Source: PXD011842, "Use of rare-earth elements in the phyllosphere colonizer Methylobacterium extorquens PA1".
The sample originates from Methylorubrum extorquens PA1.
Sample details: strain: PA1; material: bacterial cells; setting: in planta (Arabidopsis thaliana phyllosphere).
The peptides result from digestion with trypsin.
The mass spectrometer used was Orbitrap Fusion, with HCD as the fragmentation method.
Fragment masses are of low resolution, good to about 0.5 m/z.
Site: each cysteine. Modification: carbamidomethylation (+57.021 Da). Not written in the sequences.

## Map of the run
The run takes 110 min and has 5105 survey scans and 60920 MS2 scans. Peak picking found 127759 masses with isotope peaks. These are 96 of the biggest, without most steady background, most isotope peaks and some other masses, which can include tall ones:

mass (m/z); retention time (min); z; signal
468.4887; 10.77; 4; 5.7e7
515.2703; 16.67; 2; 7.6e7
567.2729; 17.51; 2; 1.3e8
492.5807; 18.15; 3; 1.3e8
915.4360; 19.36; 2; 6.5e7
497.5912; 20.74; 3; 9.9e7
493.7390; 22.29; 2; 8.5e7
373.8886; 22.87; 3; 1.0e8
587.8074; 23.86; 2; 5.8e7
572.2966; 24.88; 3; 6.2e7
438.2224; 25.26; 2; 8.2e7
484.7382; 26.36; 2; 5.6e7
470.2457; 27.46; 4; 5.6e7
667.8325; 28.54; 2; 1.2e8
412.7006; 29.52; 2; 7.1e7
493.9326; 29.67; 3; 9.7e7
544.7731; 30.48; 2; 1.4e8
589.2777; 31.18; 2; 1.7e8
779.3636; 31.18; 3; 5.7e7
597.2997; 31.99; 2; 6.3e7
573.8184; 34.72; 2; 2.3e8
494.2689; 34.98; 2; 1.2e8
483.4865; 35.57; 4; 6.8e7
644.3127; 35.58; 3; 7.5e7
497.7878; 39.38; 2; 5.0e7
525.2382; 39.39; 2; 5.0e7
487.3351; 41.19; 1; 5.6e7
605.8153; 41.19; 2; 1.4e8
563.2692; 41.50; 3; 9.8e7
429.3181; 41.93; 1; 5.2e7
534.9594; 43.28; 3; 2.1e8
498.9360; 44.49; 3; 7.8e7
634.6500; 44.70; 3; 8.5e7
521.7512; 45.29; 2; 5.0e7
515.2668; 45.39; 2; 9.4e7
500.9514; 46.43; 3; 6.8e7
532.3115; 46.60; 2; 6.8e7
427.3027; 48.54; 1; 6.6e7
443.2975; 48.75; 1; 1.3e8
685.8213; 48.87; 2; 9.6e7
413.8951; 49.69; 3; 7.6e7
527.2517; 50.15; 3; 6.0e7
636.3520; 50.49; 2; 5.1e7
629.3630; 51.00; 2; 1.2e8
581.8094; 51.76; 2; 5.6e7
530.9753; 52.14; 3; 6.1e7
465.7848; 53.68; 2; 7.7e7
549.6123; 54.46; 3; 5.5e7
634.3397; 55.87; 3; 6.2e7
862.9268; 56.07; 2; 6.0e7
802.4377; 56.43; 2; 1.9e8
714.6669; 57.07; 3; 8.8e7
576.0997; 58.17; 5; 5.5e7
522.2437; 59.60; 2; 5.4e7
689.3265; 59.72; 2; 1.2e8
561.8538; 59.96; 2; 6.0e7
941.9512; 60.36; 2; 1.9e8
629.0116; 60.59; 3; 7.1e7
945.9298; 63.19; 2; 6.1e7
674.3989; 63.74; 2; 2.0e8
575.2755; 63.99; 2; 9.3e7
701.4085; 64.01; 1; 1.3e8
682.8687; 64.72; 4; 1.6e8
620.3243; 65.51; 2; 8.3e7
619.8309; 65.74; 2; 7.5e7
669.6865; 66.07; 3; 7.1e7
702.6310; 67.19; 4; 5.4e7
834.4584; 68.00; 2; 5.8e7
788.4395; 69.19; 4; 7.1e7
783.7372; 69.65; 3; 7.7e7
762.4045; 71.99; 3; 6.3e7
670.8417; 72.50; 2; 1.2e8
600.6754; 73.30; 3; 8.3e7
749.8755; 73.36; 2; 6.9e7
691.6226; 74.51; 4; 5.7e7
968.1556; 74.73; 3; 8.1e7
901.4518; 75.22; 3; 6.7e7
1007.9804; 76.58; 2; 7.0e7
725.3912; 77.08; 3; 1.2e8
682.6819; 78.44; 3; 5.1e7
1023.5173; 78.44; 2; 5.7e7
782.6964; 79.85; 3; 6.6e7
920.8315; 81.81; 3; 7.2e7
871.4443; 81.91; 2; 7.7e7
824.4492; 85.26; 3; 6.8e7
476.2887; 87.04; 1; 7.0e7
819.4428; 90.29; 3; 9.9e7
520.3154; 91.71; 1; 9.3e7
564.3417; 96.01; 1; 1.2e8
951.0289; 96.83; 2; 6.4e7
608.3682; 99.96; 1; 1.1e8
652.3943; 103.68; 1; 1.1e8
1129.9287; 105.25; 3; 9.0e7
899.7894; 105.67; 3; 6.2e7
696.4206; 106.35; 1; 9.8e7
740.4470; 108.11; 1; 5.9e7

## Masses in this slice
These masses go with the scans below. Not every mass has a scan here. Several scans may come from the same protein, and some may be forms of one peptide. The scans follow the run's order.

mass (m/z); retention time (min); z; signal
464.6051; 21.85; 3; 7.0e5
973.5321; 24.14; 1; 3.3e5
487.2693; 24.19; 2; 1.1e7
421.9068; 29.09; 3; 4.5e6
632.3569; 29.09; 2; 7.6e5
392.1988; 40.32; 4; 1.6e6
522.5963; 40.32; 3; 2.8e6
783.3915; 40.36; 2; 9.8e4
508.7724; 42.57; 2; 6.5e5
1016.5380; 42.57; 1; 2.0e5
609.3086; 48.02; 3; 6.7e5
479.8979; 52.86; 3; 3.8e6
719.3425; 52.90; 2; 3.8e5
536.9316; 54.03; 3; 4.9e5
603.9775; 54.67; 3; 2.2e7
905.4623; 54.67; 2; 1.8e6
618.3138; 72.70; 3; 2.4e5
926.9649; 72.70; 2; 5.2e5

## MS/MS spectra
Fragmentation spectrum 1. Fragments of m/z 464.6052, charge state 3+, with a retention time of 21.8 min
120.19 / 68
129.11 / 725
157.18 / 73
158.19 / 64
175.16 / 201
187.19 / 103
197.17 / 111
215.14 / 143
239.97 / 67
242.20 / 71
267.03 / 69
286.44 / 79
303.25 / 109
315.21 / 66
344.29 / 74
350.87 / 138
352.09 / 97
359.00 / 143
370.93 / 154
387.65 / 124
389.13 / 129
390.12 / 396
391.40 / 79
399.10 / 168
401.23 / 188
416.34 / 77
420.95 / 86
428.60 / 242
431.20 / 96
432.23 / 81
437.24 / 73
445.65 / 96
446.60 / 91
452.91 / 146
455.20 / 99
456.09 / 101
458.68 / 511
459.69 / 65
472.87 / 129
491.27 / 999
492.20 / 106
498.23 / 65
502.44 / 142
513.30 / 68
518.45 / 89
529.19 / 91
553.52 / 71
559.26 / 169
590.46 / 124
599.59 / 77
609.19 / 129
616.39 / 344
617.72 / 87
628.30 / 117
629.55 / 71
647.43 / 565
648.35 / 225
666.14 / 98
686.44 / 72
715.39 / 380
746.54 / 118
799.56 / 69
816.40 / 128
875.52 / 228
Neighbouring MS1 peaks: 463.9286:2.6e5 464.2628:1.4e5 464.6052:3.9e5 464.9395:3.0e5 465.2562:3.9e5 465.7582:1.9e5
Peak labels:
  120.19 F immonium
  157.18 y1-H2O
  175.16 y1
  303.25 y2
  389.13 b3
  390.12 y3
  458.68 parent-H2O+++
  491.27 y4
  492.20 y4 13C
  559.26 y10++
  590.46 y5
  647.43 y6
  648.35 y6 13C
  746.54 y7
  875.52 y8
Top hit: KFLKEVGVTSQR
Reliability: 0.99
From: Uncharacterized protein (BK022_09785, A0A1S1P1E4, Methylorubrum extorquens)

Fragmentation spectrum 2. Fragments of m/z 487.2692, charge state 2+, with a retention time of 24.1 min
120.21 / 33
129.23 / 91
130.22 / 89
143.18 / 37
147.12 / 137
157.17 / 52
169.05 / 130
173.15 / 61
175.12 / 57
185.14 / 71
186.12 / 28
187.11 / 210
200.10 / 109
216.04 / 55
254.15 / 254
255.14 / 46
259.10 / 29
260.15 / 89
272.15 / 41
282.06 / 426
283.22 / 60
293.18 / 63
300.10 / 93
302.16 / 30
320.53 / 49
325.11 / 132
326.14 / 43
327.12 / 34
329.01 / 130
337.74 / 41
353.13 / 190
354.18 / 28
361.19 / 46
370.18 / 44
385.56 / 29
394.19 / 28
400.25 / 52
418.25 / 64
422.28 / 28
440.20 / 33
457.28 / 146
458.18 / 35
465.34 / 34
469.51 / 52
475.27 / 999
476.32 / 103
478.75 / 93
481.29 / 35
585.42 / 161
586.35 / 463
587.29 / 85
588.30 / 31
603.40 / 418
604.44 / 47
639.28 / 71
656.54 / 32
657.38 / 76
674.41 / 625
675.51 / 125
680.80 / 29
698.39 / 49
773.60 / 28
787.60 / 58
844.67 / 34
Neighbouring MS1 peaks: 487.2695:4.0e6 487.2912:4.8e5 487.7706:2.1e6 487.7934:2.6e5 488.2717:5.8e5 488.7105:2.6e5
Peak labels:
  147.12 y1
  169.05 b2-H2O
  187.11 b2
  260.15 y2
  272.15 a3
  282.06 b3-H2O
  300.10 b3
  302.16 y6++
  337.74 y7++
  353.13 b4-H2O
  361.19 y3
  400.25 y4-H2O
  418.25 y4
  457.28 y5-H2O
  475.27 y5
  476.32 y5 13C
  481.29 b5-H2O
  586.35 y6-NH3
  587.29 y6-NH3 13C
  603.40 y6
  604.44 y6 13C
  657.38 y7-NH3
  674.41 y7
  675.51 y7 13C
  787.60 y8
Top hit: EGLAQGGTLK
Reliability: 0.99
From: Uncharacterized protein (BK022_09785, A0A1S1P1E4, Methylorubrum extorquens)

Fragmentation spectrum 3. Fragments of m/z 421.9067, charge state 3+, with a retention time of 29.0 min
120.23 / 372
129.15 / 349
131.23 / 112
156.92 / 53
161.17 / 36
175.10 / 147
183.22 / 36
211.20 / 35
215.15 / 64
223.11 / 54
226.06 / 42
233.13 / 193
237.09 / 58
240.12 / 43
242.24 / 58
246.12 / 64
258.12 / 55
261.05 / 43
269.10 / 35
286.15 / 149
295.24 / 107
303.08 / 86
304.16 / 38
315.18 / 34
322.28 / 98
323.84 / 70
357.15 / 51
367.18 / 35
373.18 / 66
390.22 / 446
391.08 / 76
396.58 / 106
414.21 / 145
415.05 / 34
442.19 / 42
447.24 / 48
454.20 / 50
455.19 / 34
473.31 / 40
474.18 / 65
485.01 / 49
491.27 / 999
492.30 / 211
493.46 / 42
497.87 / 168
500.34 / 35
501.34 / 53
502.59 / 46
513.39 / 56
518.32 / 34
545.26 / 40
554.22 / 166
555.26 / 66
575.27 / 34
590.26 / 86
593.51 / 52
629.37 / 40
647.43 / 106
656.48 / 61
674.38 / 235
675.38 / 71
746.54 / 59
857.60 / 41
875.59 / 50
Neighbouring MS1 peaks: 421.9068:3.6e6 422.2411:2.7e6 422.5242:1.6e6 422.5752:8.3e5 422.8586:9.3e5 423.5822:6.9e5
Compared with scan 1, this peptide measures about 128.10 Da lighter. Shared peaks include scan 1's y1, y2, y3, y4, y5, y6, y7 and y8.
Peak labels:
  120.23 F immonium
  131.23 b2++
  175.10 y1
  233.13 a2
  286.15 y2-NH3
  303.08 y2
  390.22 y3
  391.08 y3 13C
  474.18 y4-NH3
  491.27 y4
  492.30 y4 13C
  518.32 b4
  545.26 b10++
  590.26 y5
  629.37 y6-H2O
  647.43 y6
  674.38 b6
  675.38 b6 13C
  746.54 y7
  875.59 y8
Top hit: FLKEVGVTSQR
Reliability: 0.99
From: Uncharacterized protein (BK022_09785, A0A1S1P1E4, Methylorubrum extorquens)

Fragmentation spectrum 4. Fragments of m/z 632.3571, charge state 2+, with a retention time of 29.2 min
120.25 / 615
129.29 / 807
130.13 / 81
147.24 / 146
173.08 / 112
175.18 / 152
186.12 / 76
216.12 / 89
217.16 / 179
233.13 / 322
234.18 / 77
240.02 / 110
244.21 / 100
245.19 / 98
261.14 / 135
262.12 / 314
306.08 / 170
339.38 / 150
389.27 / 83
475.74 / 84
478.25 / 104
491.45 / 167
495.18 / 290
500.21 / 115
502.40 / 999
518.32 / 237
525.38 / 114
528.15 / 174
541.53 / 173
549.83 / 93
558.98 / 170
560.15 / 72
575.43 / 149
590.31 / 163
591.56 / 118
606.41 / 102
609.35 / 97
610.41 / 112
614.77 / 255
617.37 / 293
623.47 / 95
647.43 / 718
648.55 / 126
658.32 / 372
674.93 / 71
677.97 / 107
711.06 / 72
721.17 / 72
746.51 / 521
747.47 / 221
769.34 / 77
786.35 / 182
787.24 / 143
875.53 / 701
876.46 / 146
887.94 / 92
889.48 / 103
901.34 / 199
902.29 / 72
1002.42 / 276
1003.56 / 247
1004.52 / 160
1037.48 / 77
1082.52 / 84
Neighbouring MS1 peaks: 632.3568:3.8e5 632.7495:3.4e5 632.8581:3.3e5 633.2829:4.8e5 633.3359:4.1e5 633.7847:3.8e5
The same neutral mass as scan 3, in a different charge state and at about the same time. Recurring here: scan 3's b4, y1, y5, y6, y7 and y8.
Peak labels:
  175.18 y1
  233.13 a2
  261.14 b2
  389.27 b3
  502.40 y9++
  518.32 b4
  558.98 y10++
  590.31 y5
  617.37 b5
  623.47 parent-H2O++
  647.43 y6
  648.55 y6 13C
  746.51 y7
  747.47 y7 13C
  875.53 y8
  876.46 y8 13C
  1003.56 y9
  1004.52 y9 13C
Top hit: FLKEVGVTSQR
Reliability: 0.98
From: Uncharacterized protein (BK022_09785, A0A1S1P1E4, Methylorubrum extorquens)

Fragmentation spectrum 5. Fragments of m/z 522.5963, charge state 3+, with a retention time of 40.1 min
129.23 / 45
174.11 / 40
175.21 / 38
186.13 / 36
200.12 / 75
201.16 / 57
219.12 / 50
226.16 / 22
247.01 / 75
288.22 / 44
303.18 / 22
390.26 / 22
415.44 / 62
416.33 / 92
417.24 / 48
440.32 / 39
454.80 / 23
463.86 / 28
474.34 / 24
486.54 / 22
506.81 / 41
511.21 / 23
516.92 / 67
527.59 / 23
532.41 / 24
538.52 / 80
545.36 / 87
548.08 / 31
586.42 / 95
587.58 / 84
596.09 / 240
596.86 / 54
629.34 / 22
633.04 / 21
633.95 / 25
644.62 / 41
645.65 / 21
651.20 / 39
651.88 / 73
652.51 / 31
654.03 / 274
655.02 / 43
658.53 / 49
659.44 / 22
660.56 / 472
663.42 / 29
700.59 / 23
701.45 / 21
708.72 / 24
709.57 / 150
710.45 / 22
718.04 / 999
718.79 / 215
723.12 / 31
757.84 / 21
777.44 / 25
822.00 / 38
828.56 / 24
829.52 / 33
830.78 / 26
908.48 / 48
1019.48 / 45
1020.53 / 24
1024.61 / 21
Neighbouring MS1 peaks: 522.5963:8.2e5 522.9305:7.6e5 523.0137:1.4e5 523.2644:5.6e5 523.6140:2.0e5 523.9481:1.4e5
Peak labels:
  219.12 a2
  247.01 b2
  303.18 y2
  416.33 y3
  454.80 b7++
  511.21 b8++
  538.52 y8++
  545.36 y4
  596.09 y9++
  658.53 y5
  659.44 y5 13C
  660.56 y10++
  718.04 y11++
  908.48 b7
Top hit: MDEDRFNIELRK
Reliability: 0.99
From: Uncharacterized protein (BK022_09785, A0A1S1P1E4, Methylorubrum extorquens)

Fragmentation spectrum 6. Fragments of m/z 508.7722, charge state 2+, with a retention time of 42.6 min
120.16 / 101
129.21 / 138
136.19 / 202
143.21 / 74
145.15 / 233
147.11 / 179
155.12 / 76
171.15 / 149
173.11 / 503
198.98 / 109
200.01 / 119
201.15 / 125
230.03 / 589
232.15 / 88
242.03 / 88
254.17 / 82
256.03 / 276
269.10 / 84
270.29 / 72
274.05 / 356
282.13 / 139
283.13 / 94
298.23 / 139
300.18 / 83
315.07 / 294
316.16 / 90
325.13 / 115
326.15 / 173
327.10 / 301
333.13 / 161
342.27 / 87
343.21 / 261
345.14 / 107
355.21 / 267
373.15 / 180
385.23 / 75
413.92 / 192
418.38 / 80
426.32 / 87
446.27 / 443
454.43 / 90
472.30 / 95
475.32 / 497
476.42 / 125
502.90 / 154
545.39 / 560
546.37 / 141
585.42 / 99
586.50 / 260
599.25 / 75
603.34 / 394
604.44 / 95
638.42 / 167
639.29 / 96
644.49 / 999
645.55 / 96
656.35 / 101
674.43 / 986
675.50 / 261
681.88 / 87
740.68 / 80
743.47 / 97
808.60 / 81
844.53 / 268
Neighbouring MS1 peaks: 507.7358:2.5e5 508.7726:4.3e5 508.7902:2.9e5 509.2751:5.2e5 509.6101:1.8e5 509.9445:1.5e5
Against scan 2, this peptide measures about 43.01 Da heavier. The peaks in common include scan 2's y1, y4, y5, y6 and y7. Moved by the same mass: scan 2's b2 to 230.03, b3 to 343.21.
Peak labels:
  145.15 a1
  147.11 y1
  173.11 b1
  230.03 b2
  325.13 b3-H2O
  343.21 b3
  385.23 y8-H2O++
  418.38 y4
  475.32 y5
  476.42 y5 13C
  599.25 b6
  603.34 y6
  604.44 y6 13C
  638.42 b7-H2O
  656.35 b7
  674.43 y7
  675.50 y7 13C
  844.53 y9
Top hit: (carb)-EGLAQGGTLK
Reliability: 0.90
From: Uncharacterized protein (BK022_09785, A0A1S1P1E4, Methylorubrum extorquens)

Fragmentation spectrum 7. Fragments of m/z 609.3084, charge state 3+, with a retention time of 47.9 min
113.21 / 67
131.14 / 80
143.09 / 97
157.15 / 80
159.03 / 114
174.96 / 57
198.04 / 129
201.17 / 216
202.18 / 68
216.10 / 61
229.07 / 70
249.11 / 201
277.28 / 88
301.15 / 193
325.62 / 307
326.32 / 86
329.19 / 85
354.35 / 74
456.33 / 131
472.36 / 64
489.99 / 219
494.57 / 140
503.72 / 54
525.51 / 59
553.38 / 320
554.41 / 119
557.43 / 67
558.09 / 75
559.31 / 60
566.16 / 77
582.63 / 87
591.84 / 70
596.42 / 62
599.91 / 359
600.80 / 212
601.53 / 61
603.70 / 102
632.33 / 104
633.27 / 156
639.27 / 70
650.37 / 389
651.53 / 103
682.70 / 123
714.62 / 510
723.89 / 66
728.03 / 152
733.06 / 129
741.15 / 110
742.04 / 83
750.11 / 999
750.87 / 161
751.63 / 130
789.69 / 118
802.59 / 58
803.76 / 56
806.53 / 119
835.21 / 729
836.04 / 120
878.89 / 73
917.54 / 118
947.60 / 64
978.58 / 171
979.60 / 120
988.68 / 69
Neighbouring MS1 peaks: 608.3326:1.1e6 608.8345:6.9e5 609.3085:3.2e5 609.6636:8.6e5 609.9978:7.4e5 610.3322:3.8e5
Peak labels:
  157.15 y1-H2O
  174.96 y1
  249.11 b2
  489.99 y8++
  525.51 y9++
  582.63 y10++
  603.70 parent-H2O+++
  639.27 y5
  682.70 y12++
  723.89 y13-H2O++
  733.06 y13++
  789.69 y14++
  978.58 y8
  979.60 y8 13C
Top hit: M(ox)TLTAENAPLEHVVER
Reliability: 0.95
From: Uncharacterized protein (BK022_09785, A0A1S1P1E4, Methylorubrum extorquens)

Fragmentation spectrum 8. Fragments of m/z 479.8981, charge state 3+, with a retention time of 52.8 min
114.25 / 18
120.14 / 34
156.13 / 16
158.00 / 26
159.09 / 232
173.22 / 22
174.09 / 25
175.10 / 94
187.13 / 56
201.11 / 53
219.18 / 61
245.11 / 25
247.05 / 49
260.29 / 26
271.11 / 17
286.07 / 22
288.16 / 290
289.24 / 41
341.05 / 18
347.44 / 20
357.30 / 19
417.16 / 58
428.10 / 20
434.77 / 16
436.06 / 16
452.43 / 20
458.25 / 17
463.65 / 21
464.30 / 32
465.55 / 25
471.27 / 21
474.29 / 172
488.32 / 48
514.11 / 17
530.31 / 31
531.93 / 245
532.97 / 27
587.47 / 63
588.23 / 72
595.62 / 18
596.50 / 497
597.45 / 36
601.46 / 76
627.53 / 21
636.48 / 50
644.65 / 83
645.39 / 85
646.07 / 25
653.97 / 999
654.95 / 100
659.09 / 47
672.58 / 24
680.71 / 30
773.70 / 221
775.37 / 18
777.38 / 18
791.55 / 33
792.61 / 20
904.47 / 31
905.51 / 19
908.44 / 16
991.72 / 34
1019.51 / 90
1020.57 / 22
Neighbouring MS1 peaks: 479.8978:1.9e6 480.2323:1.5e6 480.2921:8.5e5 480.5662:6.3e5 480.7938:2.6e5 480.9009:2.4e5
Against scan 5, the neutral mass is about 128.09 Da lighter. Shared peaks include scan 5's b2. Shifted by that mass, divided by the ion's charge: that scan's y2 to 175.10 (y1 here), y3 to 288.16 (y2 here), y4 to 417.16 (y3 here), y5 to 530.31 (y4 here), y8++ to 474.29 (y7++ here).
Peak labels:
  120.14 F immonium
  175.10 y1
  247.05 b2
  288.16 y2
  417.16 y3
  474.29 y7++
  530.31 y4
  531.93 y8++
  596.50 y9++
  653.97 y10++
  791.55 y6
  792.61 y6 13C
Top hit: MDEDRFNIELR
Reliability: 0.99
From: Uncharacterized protein (BK022_09785, A0A1S1P1E4, Methylorubrum extorquens)

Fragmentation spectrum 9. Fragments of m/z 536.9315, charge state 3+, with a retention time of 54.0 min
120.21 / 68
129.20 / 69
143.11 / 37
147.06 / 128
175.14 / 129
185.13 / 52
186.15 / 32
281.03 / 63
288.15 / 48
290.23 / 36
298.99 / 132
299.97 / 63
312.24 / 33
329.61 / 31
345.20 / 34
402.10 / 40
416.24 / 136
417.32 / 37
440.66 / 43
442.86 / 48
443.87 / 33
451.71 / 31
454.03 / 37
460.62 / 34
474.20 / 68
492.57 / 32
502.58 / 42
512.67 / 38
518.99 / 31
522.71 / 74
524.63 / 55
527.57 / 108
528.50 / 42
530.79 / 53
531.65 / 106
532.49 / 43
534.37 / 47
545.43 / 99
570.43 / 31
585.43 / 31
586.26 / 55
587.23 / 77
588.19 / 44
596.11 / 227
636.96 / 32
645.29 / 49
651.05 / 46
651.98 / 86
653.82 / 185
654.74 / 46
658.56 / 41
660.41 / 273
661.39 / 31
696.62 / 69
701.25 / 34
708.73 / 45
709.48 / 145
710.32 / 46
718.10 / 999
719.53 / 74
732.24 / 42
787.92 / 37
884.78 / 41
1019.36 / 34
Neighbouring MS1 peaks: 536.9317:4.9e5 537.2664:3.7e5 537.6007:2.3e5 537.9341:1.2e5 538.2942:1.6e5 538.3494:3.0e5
Against scan 5, the neutral mass is about 43.01 Da heavier. The peaks in common include scan 5's y3, y4, y5, y9++, y10++ and y11++. Moved by the same mass: that scan's b2 to 290.23.
Peak labels:
  120.21 F immonium
  147.06 y1 or a1
  175.14 b1
  290.23 b2
  416.24 y3
  417.32 y3 13C
  545.43 y4
  596.11 y9++
  653.82 b10++
  658.56 y5
  660.41 y10++
  718.10 y11++
Top hit: (carb)-MDEDRFNIELRK
Reliability: 0.90
From: Uncharacterized protein (BK022_09785, A0A1S1P1E4, Methylorubrum extorquens)

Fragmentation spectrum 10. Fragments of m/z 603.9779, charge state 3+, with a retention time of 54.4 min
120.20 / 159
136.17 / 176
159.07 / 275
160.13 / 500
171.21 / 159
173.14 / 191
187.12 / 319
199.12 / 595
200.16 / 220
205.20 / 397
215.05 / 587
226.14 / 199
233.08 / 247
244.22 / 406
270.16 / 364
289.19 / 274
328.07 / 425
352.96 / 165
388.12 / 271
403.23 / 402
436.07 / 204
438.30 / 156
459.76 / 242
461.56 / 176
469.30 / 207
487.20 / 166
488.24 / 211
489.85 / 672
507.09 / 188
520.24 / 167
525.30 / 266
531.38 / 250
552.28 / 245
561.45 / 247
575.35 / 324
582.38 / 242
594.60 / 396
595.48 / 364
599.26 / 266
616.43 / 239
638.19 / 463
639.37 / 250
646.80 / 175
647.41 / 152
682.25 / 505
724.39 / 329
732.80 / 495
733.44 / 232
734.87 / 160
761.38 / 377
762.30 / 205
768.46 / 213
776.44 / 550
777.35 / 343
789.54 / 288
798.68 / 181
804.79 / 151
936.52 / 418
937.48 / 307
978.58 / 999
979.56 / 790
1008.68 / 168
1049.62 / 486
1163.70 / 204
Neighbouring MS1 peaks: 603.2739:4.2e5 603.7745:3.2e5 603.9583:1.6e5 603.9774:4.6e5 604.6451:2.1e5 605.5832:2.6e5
Compared with scan 7, the neutral mass is about 15.99 Da lighter. Recurring here: that scan's y8, y8++, y9++, y10++, y12++, y13++ and y14++. Moved by the same mass: scan 7's b2 to 233.08.
Peak labels:
  205.20 a2
  233.08 b2
  403.23 y3
  489.85 y8++
  525.30 y9++
  582.38 y10++
  646.80 y11++
  647.41 b6
  682.25 y12++
  732.80 y13++
  761.38 b7
  762.30 b7 13C
  768.46 y6
  789.54 y14++
  978.58 y8
  979.56 y8 13C
  1049.62 y9
  1163.70 y10
Top hit: MTLTAENAPLEHVVER
Reliability: 0.99
From: Uncharacterized protein (BK022_09785, A0A1S1P1E4, Methylorubrum extorquens)

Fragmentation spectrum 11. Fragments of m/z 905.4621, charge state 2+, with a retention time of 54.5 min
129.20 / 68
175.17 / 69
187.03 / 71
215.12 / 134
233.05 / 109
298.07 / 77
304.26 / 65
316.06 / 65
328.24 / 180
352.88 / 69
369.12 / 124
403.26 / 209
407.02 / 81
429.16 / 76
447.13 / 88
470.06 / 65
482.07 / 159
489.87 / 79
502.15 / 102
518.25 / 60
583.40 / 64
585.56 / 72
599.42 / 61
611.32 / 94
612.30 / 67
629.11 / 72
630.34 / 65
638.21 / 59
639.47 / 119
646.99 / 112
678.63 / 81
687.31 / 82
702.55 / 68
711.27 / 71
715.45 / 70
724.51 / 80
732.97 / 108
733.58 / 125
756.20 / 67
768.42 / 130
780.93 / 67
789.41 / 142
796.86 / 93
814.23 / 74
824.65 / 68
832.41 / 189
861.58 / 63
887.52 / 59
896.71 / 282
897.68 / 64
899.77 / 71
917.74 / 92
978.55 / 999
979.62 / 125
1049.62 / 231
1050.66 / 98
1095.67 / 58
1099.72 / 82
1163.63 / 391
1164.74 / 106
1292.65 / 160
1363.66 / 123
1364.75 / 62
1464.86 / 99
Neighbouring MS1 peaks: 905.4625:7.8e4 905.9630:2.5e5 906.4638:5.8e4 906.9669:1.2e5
The same neutral mass as scan 10, at another charge and at about the same time. The peaks in common include scan 10's y6, y8, y8++, y9, y10, y11++, y13++ and y14++.
Peak labels:
  175.17 y1
  215.12 b2-H2O
  233.05 b2
  304.26 y2
  328.24 b3-H2O
  403.26 y3
  429.16 b4-H2O
  447.13 b4
  489.87 y8++
  518.25 b5
  639.47 y5
  646.99 y11++
  732.97 y13++
  768.42 y6
  789.41 y14++
  832.41 b8
  896.71 parent-H2O++
  978.55 y8
  979.62 y8 13C
  1049.62 y9
  1050.66 y9 13C
  1163.63 y10
  1164.74 y10 13C
  1292.65 y11
  1363.66 y12
  1364.75 y12 13C
  1464.86 y13
Top hit: MTLTAENAPLEHVVER
Reliability: 0.99
From: Uncharacterized protein (BK022_09785, A0A1S1P1E4, Methylorubrum extorquens)

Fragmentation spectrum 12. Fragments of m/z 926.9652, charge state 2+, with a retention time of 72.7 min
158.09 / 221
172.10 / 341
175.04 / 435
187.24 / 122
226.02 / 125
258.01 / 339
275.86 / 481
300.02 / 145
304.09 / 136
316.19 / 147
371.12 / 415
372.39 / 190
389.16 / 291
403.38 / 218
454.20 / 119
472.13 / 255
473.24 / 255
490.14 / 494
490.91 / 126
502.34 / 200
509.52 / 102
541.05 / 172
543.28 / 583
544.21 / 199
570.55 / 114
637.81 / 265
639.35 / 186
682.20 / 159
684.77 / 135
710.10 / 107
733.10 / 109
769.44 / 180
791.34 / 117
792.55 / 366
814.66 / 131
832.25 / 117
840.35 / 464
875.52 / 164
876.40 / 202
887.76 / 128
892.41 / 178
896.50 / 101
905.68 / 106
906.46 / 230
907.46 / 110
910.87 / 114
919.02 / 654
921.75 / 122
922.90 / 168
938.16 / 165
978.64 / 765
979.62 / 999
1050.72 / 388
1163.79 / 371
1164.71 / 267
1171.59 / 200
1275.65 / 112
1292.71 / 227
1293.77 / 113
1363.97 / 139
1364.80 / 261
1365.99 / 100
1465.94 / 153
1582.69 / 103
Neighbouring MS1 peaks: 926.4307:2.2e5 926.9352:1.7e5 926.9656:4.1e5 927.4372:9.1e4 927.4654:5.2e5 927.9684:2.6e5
Compared with scan 10, this peptide measures about 43.00 Da heavier. Shared peaks include scan 10's y3, y8, y10 and y13++. Shifted by that mass: that scan's b2 to 275.86.
Peak labels:
  158.09 y1-NH3
  175.04 y1 or b1
  258.01 b2-H2O
  275.86 b2
  304.09 y2
  371.12 b3-H2O
  389.16 b3
  403.38 y3
  472.13 b4-H2O
  490.14 b4
  502.34 y4
  543.28 b5-H2O
  544.21 b5-H2O 13C
  639.35 y5
  733.10 y13++
  840.35 y15++ or b15++
  875.52 b8
  978.64 y8
  1163.79 y10
  1164.71 y10 13C
  1275.65 y11-NH3
  1292.71 y11
  1293.77 y11 13C
Top hit: (carb)-MTLTAENAPLEHVVER
Reliability: 0.85
From: Uncharacterized protein (BK022_09785, A0A1S1P1E4, Methylorubrum extorquens)

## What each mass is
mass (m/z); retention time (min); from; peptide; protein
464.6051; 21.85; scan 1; KFLKEVGVTSQR; Uncharacterized protein (A0A1S1P1E4)
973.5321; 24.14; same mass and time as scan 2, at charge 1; EGLAQGGTLK; Uncharacterized protein (A0A1S1P1E4)
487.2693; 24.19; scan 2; EGLAQGGTLK; Uncharacterized protein (A0A1S1P1E4)
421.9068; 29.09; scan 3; FLKEVGVTSQR; Uncharacterized protein (A0A1S1P1E4)
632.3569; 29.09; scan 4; FLKEVGVTSQR; Uncharacterized protein (A0A1S1P1E4)
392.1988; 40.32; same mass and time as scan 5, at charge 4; MDEDRFNIELRK; Uncharacterized protein (A0A1S1P1E4)
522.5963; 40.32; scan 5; MDEDRFNIELRK; Uncharacterized protein (A0A1S1P1E4)
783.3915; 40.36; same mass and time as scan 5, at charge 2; MDEDRFNIELRK; Uncharacterized protein (A0A1S1P1E4)
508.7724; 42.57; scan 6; (carb)-EGLAQGGTLK; Uncharacterized protein (A0A1S1P1E4)
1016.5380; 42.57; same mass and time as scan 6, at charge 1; (carb)-EGLAQGGTLK; Uncharacterized protein (A0A1S1P1E4)
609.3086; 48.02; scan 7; M(ox)TLTAENAPLEHVVER; Uncharacterized protein (A0A1S1P1E4)
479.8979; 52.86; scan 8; MDEDRFNIELR; Uncharacterized protein (A0A1S1P1E4)
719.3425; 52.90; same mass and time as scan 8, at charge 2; MDEDRFNIELR; Uncharacterized protein (A0A1S1P1E4)
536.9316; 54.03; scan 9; (carb)-MDEDRFNIELRK; Uncharacterized protein (A0A1S1P1E4)
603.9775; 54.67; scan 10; MTLTAENAPLEHVVER; Uncharacterized protein (A0A1S1P1E4)
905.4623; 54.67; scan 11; MTLTAENAPLEHVVER; Uncharacterized protein (A0A1S1P1E4)
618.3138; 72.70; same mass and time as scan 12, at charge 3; (carb)-MTLTAENAPLEHVVER; Uncharacterized protein (A0A1S1P1E4)
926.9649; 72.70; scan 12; (carb)-MTLTAENAPLEHVVER; Uncharacterized protein (A0A1S1P1E4)

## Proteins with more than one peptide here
- Scans 1, 2, 3, 4, 5, 6, 7, 8, 9, 10, 11 and 12: 6 peptides of Uncharacterized protein (BK022_09785, A0A1S1P1E4, Methylorubrum extorquens). These scans cover residues 1-23, 31-40 and 43-58 of its 68 residues.